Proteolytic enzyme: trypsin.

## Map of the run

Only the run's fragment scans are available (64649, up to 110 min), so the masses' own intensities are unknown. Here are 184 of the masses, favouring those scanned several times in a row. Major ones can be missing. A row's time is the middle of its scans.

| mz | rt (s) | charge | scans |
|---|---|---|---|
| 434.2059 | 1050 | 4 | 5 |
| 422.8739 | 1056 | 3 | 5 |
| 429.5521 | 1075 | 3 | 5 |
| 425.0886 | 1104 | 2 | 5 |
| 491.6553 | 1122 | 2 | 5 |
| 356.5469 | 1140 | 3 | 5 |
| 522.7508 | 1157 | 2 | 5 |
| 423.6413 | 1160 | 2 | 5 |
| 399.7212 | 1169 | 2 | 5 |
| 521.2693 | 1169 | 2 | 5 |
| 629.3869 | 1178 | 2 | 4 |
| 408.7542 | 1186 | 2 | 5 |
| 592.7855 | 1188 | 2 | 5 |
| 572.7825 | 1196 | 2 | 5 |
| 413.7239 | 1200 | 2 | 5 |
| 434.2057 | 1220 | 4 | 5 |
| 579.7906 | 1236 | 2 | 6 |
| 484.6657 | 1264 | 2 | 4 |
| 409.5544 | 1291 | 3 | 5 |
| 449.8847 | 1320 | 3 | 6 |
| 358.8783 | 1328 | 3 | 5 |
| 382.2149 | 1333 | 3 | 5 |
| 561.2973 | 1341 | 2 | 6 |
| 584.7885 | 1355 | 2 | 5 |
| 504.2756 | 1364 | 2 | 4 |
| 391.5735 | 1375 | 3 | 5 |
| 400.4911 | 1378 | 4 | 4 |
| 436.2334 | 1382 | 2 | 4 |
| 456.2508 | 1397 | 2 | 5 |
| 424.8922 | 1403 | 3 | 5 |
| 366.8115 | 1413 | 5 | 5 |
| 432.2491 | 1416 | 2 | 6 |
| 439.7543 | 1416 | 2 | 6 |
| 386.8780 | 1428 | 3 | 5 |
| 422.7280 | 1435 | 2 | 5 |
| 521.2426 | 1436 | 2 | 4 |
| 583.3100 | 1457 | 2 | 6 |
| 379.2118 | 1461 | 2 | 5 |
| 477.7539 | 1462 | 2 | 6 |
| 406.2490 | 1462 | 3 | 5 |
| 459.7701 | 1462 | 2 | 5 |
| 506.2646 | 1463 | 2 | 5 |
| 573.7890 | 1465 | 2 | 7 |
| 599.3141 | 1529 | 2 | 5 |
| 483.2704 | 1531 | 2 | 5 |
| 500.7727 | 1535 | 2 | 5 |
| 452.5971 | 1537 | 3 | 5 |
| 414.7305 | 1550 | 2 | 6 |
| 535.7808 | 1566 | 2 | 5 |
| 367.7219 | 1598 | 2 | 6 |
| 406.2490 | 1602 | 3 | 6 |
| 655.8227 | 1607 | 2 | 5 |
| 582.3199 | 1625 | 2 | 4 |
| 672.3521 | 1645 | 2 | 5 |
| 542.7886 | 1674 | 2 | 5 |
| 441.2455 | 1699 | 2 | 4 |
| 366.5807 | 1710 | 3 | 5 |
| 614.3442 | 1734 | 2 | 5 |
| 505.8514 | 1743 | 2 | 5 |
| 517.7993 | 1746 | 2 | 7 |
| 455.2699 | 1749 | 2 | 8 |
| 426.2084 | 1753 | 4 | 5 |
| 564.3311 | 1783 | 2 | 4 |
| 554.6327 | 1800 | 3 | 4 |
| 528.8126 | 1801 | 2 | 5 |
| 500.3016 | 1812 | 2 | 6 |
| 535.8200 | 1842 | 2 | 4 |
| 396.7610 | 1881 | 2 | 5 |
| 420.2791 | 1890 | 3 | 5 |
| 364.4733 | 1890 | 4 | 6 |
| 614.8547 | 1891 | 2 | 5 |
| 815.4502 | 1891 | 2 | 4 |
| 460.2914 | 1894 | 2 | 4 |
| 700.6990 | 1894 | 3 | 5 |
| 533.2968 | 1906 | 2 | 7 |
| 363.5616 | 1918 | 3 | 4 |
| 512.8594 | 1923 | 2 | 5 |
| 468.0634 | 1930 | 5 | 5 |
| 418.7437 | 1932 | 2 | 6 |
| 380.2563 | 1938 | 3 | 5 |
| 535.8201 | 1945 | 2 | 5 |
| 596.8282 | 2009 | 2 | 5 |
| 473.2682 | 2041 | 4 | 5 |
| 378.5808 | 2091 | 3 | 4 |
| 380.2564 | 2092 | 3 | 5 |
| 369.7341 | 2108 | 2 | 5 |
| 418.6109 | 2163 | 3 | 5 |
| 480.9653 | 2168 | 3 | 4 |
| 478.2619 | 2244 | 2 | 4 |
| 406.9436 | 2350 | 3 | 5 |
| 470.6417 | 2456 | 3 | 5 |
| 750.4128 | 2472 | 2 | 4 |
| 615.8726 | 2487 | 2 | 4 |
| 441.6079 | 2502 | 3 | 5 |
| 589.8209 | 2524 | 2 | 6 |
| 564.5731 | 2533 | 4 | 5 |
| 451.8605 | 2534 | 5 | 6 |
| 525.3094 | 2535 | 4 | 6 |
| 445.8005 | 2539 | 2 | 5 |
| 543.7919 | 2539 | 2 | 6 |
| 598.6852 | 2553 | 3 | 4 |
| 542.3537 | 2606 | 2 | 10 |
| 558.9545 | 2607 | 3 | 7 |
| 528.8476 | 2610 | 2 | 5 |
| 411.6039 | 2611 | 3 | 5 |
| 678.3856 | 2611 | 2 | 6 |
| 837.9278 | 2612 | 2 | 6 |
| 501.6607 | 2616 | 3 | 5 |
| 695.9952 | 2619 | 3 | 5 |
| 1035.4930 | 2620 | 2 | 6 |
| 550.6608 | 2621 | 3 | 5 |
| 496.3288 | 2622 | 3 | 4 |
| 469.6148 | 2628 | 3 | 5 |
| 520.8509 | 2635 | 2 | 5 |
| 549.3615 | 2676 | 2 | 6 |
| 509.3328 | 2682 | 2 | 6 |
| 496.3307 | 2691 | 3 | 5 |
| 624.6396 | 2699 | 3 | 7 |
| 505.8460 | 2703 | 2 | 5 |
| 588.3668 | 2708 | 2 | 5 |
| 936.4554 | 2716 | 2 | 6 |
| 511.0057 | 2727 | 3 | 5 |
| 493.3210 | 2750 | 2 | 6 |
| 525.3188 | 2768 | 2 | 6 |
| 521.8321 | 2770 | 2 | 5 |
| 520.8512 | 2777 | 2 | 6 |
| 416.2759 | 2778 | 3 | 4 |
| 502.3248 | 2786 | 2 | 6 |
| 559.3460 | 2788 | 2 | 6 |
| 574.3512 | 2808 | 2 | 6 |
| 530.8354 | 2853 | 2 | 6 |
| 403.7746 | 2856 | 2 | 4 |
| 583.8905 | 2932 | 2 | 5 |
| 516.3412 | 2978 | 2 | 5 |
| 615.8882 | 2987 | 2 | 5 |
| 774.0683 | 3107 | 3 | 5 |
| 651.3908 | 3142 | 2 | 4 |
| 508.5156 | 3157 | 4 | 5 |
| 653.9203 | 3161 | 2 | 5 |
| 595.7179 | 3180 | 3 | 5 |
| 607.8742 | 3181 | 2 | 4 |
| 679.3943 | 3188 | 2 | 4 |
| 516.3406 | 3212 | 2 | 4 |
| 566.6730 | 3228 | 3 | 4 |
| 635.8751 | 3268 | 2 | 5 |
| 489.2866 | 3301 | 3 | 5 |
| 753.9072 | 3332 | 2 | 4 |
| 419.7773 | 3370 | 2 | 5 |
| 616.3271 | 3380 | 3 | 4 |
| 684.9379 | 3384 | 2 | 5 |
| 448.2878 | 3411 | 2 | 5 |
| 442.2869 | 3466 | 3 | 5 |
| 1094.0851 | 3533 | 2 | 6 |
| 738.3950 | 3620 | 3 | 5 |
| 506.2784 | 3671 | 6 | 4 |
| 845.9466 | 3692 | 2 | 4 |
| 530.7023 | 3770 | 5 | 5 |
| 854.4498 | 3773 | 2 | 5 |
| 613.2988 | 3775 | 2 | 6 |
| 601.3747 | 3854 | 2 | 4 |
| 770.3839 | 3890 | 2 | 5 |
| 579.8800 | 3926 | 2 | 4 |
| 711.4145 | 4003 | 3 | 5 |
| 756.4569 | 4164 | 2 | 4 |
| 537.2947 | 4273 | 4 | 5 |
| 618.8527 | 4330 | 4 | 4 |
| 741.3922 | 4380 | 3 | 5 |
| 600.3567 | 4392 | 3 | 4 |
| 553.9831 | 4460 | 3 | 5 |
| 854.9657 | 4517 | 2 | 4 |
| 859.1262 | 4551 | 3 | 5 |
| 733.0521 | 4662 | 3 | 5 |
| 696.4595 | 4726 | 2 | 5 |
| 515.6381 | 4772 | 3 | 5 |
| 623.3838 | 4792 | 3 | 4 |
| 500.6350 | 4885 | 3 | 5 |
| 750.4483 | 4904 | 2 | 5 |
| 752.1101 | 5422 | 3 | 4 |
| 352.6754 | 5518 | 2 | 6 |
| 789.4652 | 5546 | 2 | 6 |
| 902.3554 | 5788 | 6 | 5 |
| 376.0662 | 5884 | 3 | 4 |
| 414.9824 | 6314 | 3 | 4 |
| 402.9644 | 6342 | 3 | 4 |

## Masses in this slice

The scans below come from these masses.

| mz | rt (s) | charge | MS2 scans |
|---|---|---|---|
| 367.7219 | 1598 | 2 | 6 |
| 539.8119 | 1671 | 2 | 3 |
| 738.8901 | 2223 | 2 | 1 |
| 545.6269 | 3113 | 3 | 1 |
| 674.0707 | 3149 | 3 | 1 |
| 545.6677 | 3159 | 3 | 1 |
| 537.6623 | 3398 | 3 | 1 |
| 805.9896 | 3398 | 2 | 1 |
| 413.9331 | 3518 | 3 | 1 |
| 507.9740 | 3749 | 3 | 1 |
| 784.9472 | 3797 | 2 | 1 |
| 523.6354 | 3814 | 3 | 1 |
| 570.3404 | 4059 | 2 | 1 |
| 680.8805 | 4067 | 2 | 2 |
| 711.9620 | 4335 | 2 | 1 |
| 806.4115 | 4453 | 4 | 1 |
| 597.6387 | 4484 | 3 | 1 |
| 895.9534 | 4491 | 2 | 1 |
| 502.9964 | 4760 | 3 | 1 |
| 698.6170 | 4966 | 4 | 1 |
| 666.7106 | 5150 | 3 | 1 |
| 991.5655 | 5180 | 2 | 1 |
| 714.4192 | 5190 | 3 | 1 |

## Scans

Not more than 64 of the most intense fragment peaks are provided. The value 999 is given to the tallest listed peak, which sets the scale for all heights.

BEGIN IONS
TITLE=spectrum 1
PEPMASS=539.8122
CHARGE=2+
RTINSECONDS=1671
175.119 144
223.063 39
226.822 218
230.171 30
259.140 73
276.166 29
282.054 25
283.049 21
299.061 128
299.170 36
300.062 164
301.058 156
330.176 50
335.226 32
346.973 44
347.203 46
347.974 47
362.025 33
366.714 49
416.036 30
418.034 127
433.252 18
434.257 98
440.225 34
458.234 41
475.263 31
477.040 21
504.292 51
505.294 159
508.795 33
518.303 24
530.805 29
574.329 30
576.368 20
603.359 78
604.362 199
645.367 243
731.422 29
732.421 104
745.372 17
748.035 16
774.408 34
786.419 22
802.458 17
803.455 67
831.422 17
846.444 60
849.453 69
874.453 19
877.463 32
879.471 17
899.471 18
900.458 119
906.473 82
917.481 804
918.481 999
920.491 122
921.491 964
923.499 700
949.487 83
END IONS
Rank 1: (tmtpro)-EAVQATR
Probability: 99%
Ions assigned:
175.12	y1
259.14	y2-NH3
276.17	y2
330.18	y3-NH3
347.20	y3
434.26	b1
458.23	y4-NH3
475.26	y4
505.29	b2
530.81	prec-H2O 2+
574.33	y5
576.37	a3
604.36	b3
645.37	y6
732.42	b4
803.46	b5

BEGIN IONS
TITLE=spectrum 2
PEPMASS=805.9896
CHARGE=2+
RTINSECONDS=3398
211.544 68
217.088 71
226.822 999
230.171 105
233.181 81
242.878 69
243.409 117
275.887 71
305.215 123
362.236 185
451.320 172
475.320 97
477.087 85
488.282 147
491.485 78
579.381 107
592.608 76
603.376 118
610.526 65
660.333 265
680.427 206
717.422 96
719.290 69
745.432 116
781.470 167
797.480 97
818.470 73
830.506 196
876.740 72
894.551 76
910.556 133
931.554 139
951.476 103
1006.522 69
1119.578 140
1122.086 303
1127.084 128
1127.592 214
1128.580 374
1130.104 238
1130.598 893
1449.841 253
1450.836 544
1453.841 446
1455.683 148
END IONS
Rank 1: (tmtpro)-GLQNLTTQK(tmtpro)
Probability: 99%
Ions assigned:
305.22	intact tag
362.24	b1
451.32	y1
475.32	b2
579.38	y2
603.38	b3
680.43	y3
717.42	b4
781.47	y4
797.48	prec-NH3 2+
830.51	b5
894.55	y5
931.55	b6

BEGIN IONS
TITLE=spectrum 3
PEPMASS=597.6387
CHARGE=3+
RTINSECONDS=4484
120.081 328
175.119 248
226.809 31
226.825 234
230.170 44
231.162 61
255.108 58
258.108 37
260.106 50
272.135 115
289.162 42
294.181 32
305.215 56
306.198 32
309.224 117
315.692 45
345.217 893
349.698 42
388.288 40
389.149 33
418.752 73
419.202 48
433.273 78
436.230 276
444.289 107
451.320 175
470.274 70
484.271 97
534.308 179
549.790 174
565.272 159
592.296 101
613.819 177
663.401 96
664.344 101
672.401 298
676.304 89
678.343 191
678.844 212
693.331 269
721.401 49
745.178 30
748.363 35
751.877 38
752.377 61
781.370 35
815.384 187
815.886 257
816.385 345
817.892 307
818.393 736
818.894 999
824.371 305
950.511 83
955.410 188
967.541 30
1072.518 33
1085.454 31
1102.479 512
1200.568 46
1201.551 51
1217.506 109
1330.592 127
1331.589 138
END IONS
Rank 1: (tmtpro)-RLDFMMQEFNR
Probability: 99%
Ions assigned:
120.08	imm(F)
175.12	y1
231.16	b1 2+
258.11	internal QE
260.11	internal MQ
272.14	y2-NH3
289.16	y2
305.22	intact tag
345.22	b3 2+
389.15	internal MQE
418.75	b4 2+
419.20	y3-NH3
436.23	y3
484.27	b5 2+
549.79	b6 2+
565.27	y4
613.82	b7 2+
672.40	b3-NH3
676.30	y5-NH3
678.34	b8 2+
678.84	b8 2+ isotope
693.33	y5
751.88	b9 2+
752.38	b9 2+ isotope
824.37	y6
950.51	b5-NH3
955.41	y7
967.54	b5
1085.45	y8-NH3
1102.48	y8
1217.51	y9
1330.59	y10
1331.59	y10 isotope

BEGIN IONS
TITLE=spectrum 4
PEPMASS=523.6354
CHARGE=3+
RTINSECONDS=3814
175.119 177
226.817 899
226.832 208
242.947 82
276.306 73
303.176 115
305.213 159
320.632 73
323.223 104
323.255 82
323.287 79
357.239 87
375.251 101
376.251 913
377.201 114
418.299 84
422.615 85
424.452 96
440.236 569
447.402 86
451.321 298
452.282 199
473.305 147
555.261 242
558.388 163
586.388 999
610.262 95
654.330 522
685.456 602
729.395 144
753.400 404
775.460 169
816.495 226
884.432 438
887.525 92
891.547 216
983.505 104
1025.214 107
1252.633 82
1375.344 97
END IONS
Rank 1: (tmtpro)-APLVMVVDHQR
Probability: 99%
Ions assigned:
175.12	y1
303.18	y2
305.21	intact tag
376.25	b1
377.20	y6 2+
440.24	y3
473.31	b2
555.26	y4
558.39	a3
586.39	b3
654.33	y5
685.46	b4
753.40	y6
816.50	b5
884.43	y7
983.51	y8

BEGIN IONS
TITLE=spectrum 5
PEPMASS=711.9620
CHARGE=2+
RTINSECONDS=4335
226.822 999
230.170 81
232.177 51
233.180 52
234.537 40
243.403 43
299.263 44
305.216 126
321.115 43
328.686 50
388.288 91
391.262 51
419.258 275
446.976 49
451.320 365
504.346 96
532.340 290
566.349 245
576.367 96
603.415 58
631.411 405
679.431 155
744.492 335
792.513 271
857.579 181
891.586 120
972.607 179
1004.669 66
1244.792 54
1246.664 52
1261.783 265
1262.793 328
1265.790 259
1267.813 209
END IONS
Rank 1: (tmtpro)-NIVLIDK(tmtpro)
Probability: 65%
Alternatives: (tmtpro)-NLVLIDK(tmtpro) (30%)
The sequence fits with Ile and with Leu.
Ions assigned, taking the likeliest candidate:
305.22	intact tag
391.26	a1
419.26	b1
451.32	y1
504.35	a2
532.34	b2
566.35	y2
603.42	a3
631.41	b3
679.43	y3
744.49	b4
792.51	y4
857.58	b5
891.59	y5
972.61	b6
1004.67	y6

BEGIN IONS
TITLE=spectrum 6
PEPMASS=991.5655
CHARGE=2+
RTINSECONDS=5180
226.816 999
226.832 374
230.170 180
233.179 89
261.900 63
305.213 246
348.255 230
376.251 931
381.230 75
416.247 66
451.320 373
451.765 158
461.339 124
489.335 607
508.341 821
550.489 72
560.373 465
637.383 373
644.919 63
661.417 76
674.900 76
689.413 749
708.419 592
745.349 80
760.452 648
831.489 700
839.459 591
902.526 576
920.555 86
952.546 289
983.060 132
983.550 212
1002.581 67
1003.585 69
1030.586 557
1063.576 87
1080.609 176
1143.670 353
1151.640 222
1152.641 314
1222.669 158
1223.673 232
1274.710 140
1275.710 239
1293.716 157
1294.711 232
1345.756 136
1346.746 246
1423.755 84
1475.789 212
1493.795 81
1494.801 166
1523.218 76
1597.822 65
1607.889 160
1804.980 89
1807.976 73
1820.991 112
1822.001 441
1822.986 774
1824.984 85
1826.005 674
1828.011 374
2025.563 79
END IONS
Rank 1: (tmtpro)-AIAEAAAQLMAEGK(tmtpro)
Probability: 99%
Ions assigned:
305.21	intact tag
348.26	a1
376.25	b1
451.32	y1
461.34	a2
489.34	b2
508.34	y2
560.37	b3
637.38	y3
661.42	a4
689.41	b4
708.42	y4
760.45	b5
831.49	b6
839.46	y5
902.53	b7
952.55	y6
983.06	prec-NH3 2+
1030.59	b8
1063.58	y7-NH3
1080.61	y7
1143.67	b9
1151.64	y8
1152.64	y8 isotope
1222.67	y9
1223.67	y9 isotope
1274.71	b10
1275.71	y10-H2O
1293.72	y10
1294.71	y10 isotope
1345.76	b11
1475.79	y12-H2O
1493.80	y12

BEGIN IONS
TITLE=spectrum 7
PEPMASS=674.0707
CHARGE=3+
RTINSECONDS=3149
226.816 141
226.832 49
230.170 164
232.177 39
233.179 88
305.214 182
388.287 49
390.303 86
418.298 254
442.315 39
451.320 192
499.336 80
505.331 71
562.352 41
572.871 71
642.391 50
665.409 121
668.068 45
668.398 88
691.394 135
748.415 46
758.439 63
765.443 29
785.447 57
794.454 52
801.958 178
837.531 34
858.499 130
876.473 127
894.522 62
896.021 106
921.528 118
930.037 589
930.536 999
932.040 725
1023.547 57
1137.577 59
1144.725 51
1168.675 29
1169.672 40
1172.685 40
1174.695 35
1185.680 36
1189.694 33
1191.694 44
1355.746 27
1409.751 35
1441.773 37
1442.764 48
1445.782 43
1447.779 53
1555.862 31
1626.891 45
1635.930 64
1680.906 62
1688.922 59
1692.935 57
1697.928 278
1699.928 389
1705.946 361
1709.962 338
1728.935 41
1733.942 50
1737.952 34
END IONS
Rank 1: (tmtpro)-LSGEGQFNK(tmtpro)K(tmtpro)
Probability: 99%
Ions assigned:
305.21	intact tag
390.30	a1
418.30	b1
442.32	y2 2+
451.32	y1
499.34	y3 2+
505.33	b2
562.35	b3
572.87	y4 2+
665.41	y6 2+
668.07	prec-H2O 3+
668.40	prec-NH3 3+
691.39	b4
748.42	b5
758.44	y8 2+
785.45	b9 2+
801.96	y9 2+
876.47	b6
1023.55	b7
1137.58	b8
1144.73	y4

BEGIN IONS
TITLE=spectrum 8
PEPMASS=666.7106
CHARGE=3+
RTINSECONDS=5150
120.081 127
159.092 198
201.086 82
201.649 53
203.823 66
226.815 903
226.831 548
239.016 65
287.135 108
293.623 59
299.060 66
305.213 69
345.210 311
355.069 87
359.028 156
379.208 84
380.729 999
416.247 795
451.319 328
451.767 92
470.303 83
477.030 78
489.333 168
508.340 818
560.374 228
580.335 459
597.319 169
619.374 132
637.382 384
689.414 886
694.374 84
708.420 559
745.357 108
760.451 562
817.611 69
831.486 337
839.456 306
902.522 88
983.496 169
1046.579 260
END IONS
Compared with scan 6, this peptide measures about 15.99 Da heavier. The peaks in common include scan 6's b4, b5, b6, b7, y1, y2, y3 and y4.
Rank 1: (tmtpro)-AIAEAAAQLM(ox)AEGK(tmtpro)
Probability: 99%
Ions assigned:
201.09	internal AE
305.21	intact tag
451.32	y1
489.33	b2
508.34	y2
560.37	b3
619.37	y3-H2O
637.38	y3
689.41	b4
708.42	y4
760.45	b5
831.49	b6
902.52	b7

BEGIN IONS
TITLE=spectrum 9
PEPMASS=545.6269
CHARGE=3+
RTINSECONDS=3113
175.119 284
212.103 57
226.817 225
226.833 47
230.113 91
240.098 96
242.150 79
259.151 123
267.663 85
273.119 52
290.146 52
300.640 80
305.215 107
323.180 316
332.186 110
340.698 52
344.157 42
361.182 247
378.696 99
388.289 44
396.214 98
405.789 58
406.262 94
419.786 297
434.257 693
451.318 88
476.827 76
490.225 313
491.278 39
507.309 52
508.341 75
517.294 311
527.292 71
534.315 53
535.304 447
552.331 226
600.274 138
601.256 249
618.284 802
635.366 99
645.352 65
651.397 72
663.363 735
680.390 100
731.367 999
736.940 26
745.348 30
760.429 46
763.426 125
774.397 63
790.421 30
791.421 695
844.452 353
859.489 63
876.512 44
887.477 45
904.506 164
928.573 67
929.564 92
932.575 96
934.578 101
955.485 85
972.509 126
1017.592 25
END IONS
Rank 1: (tmtpro)-ETQQLIQEADR
Probability: 99%
Ions assigned:
175.12	y1
212.10	internal TQ-H2O
230.11	internal TQ
242.15	internal QL
273.12	y2-NH3
290.15	y2
300.64	y5-H2O 2+
305.22	intact tag
344.16	y3-NH3
361.18	y3
406.26	a1
434.26	b1
490.23	y4
507.31	a2
517.29	b2-H2O
535.30	b2
600.27	y5-H2O
601.26	y5-NH3
618.28	y5
635.37	a3
645.35	b3-H2O
663.36	b3
731.37	y6
763.43	a4
774.40	b4-NH3
791.42	b4
844.45	y7
876.51	a5
887.48	b5-NH3
904.51	b5
955.49	y8-NH3
972.51	y8
1017.59	b6

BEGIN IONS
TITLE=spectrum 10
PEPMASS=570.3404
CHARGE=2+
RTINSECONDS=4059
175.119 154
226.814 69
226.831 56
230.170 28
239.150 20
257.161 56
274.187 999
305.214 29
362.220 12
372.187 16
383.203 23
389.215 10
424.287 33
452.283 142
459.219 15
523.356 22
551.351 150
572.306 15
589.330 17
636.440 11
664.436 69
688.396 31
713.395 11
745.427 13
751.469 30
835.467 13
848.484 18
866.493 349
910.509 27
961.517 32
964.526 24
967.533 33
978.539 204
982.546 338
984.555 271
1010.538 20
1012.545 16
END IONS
Rank 1: (tmtpro)-FVLSDVR
Probability: 99%
Ions assigned:
175.12	y1
257.16	y2-NH3
274.19	y2
305.21	intact tag
372.19	y3-NH3
389.22	y3
424.29	a1
452.28	b1
459.22	y4-NH3
523.36	a2
551.35	b2
572.31	y5-NH3
589.33	y5
636.44	a3
664.44	b3
688.40	y6
751.47	b4
848.48	b5-H2O
866.49	b5

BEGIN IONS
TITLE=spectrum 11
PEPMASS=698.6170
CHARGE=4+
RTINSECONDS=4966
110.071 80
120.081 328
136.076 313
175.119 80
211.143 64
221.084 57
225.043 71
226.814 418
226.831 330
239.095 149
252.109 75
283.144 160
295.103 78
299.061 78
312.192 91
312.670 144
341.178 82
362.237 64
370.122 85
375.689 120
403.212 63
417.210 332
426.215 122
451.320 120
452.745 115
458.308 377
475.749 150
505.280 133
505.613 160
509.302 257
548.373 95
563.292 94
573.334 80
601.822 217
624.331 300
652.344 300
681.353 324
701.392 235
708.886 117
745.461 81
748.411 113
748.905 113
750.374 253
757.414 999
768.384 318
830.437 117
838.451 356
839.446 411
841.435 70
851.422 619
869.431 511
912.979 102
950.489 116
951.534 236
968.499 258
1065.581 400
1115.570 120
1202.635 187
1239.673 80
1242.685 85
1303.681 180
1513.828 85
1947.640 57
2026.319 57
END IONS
Rank 1: (tmtpro)-GFDGSTVFYPLTHNLHQDGILR
Probability: 99%
Ions assigned:
110.07	imm(H)
120.08	imm(F)
136.08	imm(Y)
175.12	y1
211.14	internal PL
252.11	internal HN
312.19	internal PLT
362.24	b1
458.31	y4
505.28	y13 3+
505.61	y13 3+ isotope
509.30	b2
563.29	internal PLTHN
573.33	y5
601.82	y10 2+
624.33	b3
652.34	y11 2+
681.35	b4
701.39	y6
708.89	y12 2+
748.41	y13-H2O 2+
748.91	y13-NH3 2+
750.37	b5-H2O
757.41	y13 2+
768.38	b5
830.44	y14-NH3 2+
838.45	y7
841.44	a6
851.42	b6-H2O
869.43	b6
950.49	b7-H2O
951.53	y8
968.50	b7
1065.58	y9
1115.57	b8
1202.64	y10
1303.68	y11
1513.83	y13

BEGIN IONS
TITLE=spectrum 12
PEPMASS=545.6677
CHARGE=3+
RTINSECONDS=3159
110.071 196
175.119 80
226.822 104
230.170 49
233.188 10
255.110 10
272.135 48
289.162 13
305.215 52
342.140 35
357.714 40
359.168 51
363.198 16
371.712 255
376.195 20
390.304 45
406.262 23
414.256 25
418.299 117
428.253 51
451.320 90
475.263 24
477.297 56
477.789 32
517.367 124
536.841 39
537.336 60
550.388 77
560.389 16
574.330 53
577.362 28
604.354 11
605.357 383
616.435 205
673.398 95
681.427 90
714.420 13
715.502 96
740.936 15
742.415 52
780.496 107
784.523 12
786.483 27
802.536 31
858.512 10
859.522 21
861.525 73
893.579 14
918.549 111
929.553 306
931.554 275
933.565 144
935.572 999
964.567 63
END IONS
Rank 1: (tmtpro)-TAQHIVMVK(tmtpro)
Probability: 99%
Ions assigned:
110.07	imm(H)
305.22	intact tag
363.20	b4-NH3 2+
371.71	b4 2+
406.26	b1
428.25	b5 2+
451.32	y1
477.30	b2
477.79	b6 2+
550.39	y2
577.36	a3
605.36	b3
681.43	y3
714.42	a4
742.42	b4
780.50	y4
893.58	y5
Likely also present: (tmtpro)-LVVVSNR, charge 2, m/z 545.85; its peaks: y1 175.12, y2 289.16, y3 376.20, y4 475.26, b2 517.37, y5 574.33, b3 616.44, y6 673.40, b4 715.50, b5 802.54

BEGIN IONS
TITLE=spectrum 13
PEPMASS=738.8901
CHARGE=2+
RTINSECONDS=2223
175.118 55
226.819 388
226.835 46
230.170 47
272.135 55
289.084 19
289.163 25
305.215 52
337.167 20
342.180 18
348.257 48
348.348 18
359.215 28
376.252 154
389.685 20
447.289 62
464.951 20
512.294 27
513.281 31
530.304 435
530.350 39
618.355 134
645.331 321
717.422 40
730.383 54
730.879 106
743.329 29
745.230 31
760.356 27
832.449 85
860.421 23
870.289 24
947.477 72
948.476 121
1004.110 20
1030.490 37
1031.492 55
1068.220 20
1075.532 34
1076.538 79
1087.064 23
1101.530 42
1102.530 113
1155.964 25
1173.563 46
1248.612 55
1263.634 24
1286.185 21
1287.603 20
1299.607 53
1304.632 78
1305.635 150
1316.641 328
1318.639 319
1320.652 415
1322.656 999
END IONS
Rank 1: (tmtpro)-AAGNVDDQINR
Probability: 99%
Ions assigned:
175.12	y1
272.14	y2-NH3
289.16	y2
305.22	intact tag
342.18	internal AGNV
348.26	a1
376.25	b1
447.29	b2
512.29	y4-H2O
513.28	y4-NH3
530.30	y4
618.36	b4
645.33	y5
717.42	b5
730.38	prec-NH3 2+
743.33	y6-NH3
760.36	y6
832.45	b6
947.48	b7
1030.49	y9
1075.53	b8
1101.53	y10

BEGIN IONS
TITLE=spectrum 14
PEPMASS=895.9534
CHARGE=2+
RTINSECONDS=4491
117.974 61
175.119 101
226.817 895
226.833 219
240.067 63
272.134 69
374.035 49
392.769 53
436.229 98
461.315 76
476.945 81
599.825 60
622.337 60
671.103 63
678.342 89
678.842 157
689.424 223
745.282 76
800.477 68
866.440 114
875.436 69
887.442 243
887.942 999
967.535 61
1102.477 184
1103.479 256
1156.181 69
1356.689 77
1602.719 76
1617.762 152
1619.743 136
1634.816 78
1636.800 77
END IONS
Same neutral mass as scan 3, at another charge and at about the same time. Shared peaks include that scan's b5, b8 2+, y1, y3 and y8.
Rank 1: (tmtpro)-RLDFMMQEFNR
Probability: 99%
Ions assigned:
175.12	y1
272.13	y2-NH3
436.23	y3
461.32	b1
678.34	b8 2+
689.42	b3
887.44	prec-NH3 2+
967.54	b5
1102.48	y8

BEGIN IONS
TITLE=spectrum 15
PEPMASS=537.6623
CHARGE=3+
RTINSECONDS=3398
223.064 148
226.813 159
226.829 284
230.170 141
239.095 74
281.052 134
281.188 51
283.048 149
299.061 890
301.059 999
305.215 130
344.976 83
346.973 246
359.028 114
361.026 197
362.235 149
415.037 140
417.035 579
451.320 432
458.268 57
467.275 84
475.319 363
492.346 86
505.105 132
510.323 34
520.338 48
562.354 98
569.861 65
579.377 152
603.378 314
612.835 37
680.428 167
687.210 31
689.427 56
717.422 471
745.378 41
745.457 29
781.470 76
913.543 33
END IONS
The same neutral mass as scan 2, in a different charge state and at about the same time. The peaks in common include that scan's b1, b2, b3, b4, y1, y2, y3 and y4.
Rank 1: (tmtpro)-GLQNLTTQK(tmtpro)
Probability: 99%
Ions assigned:
305.22	intact tag
362.24	b1
451.32	y1
475.32	b2
562.35	y2-NH3
579.38	y2
603.38	b3
680.43	y3
689.43	a4
717.42	b4
781.47	y4
913.54	b6-H2O

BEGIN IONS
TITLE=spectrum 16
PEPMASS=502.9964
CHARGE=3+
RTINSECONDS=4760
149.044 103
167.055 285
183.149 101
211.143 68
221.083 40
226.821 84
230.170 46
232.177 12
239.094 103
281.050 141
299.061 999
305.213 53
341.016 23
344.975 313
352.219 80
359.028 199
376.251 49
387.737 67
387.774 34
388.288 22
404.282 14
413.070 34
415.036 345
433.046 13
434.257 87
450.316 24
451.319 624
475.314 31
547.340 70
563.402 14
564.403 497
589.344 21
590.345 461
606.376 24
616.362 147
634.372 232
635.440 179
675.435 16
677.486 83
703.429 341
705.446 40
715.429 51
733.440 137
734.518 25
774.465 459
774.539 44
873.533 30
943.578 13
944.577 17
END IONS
Rank 1: (tmtpro)-ELSVPLIK(tmtpro)
Probability: 99%
Ions assigned:
305.21	intact tag
387.77	y4 2+
434.26	b1
451.32	y1
547.34	b2
564.40	y2
606.38	a3
616.36	b3-H2O
634.37	b3
677.49	y3
705.45	a4
715.43	b4-H2O
733.44	b4
774.54	y4
943.58	b6

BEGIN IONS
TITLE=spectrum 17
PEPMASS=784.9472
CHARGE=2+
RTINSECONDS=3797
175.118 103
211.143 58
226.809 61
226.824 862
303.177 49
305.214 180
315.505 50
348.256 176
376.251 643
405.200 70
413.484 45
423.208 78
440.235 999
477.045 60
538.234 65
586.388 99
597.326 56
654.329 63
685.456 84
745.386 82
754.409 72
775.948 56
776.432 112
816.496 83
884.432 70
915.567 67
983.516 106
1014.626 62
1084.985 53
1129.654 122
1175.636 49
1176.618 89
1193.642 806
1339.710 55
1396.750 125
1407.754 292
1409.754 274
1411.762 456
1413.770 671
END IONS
The same neutral mass as scan 4, at another charge and at about the same time. Recurring here: that scan's b4, b5, y1, y2, y3, y5, y7 and y8.
Rank 1: (tmtpro)-APLVMVVDHQR
Probability: 99%
Ions assigned:
175.12	y1
211.14	internal PL
303.18	y2
305.21	intact tag
348.26	a1
376.25	b1
423.21	y3-NH3
440.24	y3
538.23	y4-NH3
586.39	b3
597.33	y10 2+
654.33	y5
685.46	b4
775.95	prec-H2O 2+
776.43	prec-NH3 2+
816.50	b5
884.43	y7
915.57	b6
983.52	y8
1014.63	b7
1129.65	b8
1175.64	y10-H2O
1176.62	y10-NH3
1193.64	y10

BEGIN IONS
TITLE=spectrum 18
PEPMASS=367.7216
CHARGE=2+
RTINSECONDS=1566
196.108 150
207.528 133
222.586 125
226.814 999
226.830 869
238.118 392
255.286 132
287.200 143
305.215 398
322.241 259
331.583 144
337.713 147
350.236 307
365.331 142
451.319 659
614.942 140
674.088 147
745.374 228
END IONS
Rank 1: no reliable match

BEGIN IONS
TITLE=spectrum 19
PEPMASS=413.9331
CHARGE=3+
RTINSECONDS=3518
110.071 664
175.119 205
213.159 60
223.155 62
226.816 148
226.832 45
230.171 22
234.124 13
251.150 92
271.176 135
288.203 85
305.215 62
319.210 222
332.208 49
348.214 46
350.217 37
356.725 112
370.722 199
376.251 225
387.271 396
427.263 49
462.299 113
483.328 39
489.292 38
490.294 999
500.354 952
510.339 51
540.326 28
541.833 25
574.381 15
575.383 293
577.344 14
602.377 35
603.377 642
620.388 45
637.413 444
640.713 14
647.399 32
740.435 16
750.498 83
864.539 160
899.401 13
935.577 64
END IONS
Rank 1: (tmtpro)-ANLHLVLR
Probability: 99%
Ions assigned:
110.07	imm(H)
175.12	y1
213.16	internal LV
223.16	internal LH-CO
251.15	internal LH
271.18	y2-NH3
288.20	y2
305.22	intact tag
319.21	y5 2+
350.22	internal HLV
370.72	b4 2+
376.25	b1
387.27	y3
427.26	b5 2+
462.30	a2
483.33	y4-NH3
490.29	b2
500.35	y4
575.38	a3
603.38	b3
620.39	y5-NH3
637.41	y5
740.44	b4
750.50	y6
864.54	y7

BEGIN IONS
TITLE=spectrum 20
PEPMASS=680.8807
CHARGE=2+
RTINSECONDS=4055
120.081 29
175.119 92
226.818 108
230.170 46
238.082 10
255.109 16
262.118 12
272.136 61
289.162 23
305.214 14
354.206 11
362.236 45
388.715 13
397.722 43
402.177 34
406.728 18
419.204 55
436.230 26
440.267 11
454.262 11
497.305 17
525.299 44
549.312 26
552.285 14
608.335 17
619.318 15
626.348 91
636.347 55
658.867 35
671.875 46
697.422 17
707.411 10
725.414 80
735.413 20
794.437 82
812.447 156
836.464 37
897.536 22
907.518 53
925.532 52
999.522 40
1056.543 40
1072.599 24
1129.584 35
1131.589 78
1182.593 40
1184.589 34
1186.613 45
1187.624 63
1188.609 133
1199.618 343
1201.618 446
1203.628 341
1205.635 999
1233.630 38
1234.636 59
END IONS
Rank 1: (tmtpro)-GYTVSIFNR
Probability: 99%
Ions assigned:
120.08	imm(F)
175.12	y1
272.14	y2-NH3
289.16	y2
305.21	intact tag
362.24	b1
419.20	y3-NH3
436.23	y3
497.31	a2
525.30	b2
549.31	y4
608.34	b3-H2O
619.32	y5-NH3
626.35	b3
636.35	y5
671.88	prec-H2O 2+
697.42	a4
707.41	b4-H2O
725.41	b4
735.41	y6
794.44	b5-H2O
812.45	b5
836.46	y7
897.54	a6
907.52	b6-H2O
925.53	b6
999.52	y8
1072.60	b7

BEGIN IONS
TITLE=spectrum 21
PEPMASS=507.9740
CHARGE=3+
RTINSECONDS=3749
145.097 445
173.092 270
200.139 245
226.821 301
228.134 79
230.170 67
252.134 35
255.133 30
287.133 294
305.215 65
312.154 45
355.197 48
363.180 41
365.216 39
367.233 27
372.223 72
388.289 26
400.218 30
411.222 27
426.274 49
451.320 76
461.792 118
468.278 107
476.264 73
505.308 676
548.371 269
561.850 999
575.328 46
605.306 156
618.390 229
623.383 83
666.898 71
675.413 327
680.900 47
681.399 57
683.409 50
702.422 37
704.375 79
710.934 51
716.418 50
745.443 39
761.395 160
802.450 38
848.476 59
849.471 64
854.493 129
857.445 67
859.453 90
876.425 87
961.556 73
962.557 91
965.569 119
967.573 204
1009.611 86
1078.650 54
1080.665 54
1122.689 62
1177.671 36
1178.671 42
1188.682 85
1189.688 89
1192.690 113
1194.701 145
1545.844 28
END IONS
Rank 1: TANIISAFRPK(tmtpro)
Probability: 99%
Ions assigned:
145.10	a2
173.09	b2
200.14	internal NI-CO
228.13	internal NI
287.13	b3
305.22	intact tag
372.22	a4
400.22	b4
426.27	y4 2+
451.32	y1
461.79	y5 2+
505.31	y6 2+
548.37	y2
561.85	y7 2+
618.39	y8 2+
666.90	y9-NH3 2+
675.41	y9 2+
702.42	y10-NH3 2+
710.93	y10 2+
1009.61	y6
1122.69	y7

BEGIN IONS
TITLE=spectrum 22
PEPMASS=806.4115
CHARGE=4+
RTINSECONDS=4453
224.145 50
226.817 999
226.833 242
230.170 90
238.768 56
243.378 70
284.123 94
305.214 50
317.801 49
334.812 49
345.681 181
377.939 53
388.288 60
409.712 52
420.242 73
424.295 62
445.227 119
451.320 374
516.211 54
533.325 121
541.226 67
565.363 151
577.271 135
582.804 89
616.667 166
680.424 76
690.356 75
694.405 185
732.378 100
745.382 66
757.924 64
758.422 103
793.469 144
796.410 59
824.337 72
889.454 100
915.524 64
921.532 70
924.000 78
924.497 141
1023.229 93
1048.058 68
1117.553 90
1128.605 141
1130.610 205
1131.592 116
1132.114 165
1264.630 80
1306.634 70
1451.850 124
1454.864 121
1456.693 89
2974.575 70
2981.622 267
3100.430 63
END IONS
Rank 1: HGGPEVLQAVEFTPADPAENEIQVENK(tmtpro)
Probability: 90%
Ions assigned:
284.12	internal GPE
305.21	intact tag
345.68	b7 2+
409.71	b8 2+
445.23	b9 2+
451.32	y1
541.23	internal PAENE
565.36	y2
577.27	b6
690.36	b7
694.41	y3
793.47	y4
889.45	b9
921.53	y5
1117.55	b11
1264.63	b12

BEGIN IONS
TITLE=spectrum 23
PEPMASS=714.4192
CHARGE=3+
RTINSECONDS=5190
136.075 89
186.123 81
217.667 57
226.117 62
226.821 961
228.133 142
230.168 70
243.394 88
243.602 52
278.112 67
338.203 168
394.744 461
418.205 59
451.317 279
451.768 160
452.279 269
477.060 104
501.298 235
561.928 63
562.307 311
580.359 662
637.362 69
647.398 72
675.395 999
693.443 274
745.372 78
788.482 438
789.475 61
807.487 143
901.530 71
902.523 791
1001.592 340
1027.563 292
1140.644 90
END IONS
Rank 1: (tmtpro)-AGELINVIGYNIEK(tmtpro)
Probability: 99%
Ions assigned:
136.08	imm(Y)
228.13	internal IN
278.11	internal YN
451.32	y1
562.31	b3
580.36	y2
647.40	a4
675.40	b4
693.44	y3
788.48	b5
789.48	y4-H2O
807.49	y4
902.52	b6
1001.59	b7
1027.56	y6
1140.64	y7

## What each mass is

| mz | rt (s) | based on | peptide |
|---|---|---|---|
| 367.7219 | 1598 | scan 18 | unlabelled |
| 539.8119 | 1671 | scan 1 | (tmtpro)-EAVQATR |
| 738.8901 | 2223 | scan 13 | (tmtpro)-AAGNVDDQINR |
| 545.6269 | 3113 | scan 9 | (tmtpro)-ETQQLIQEADR |
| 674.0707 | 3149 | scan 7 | (tmtpro)-LSGEGQFNK(tmtpro)K(tmtpro) |
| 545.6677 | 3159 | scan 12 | (tmtpro)-TAQHIVMVK(tmtpro) |
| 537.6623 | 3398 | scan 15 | (tmtpro)-GLQNLTTQK(tmtpro) |
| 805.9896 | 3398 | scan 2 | (tmtpro)-GLQNLTTQK(tmtpro) |
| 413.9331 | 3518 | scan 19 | (tmtpro)-ANLHLVLR |
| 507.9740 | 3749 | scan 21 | TANIISAFRPK(tmtpro) |
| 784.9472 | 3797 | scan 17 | (tmtpro)-APLVMVVDHQR |
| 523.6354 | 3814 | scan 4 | (tmtpro)-APLVMVVDHQR |
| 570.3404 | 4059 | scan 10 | (tmtpro)-FVLSDVR |
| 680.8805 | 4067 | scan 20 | (tmtpro)-GYTVSIFNR |
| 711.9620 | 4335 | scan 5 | (tmtpro)-NIVLIDK(tmtpro) (I or L uncertain) |
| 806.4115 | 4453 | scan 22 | HGGPEVLQAVEFTPADPAENEIQVENK(tmtpro) |
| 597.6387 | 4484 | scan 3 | (tmtpro)-RLDFMMQEFNR |
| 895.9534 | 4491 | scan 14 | (tmtpro)-RLDFMMQEFNR |
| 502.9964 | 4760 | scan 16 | (tmtpro)-ELSVPLIK(tmtpro) |
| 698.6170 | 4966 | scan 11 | (tmtpro)-GFDGSTVFYPLTHNLHQDGILR |
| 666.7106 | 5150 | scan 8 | (tmtpro)-AIAEAAAQLM(ox)AEGK(tmtpro) |
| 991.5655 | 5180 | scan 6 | (tmtpro)-AIAEAAAQLMAEGK(tmtpro) |
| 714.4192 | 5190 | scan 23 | (tmtpro)-AGELINVIGYNIEK(tmtpro) |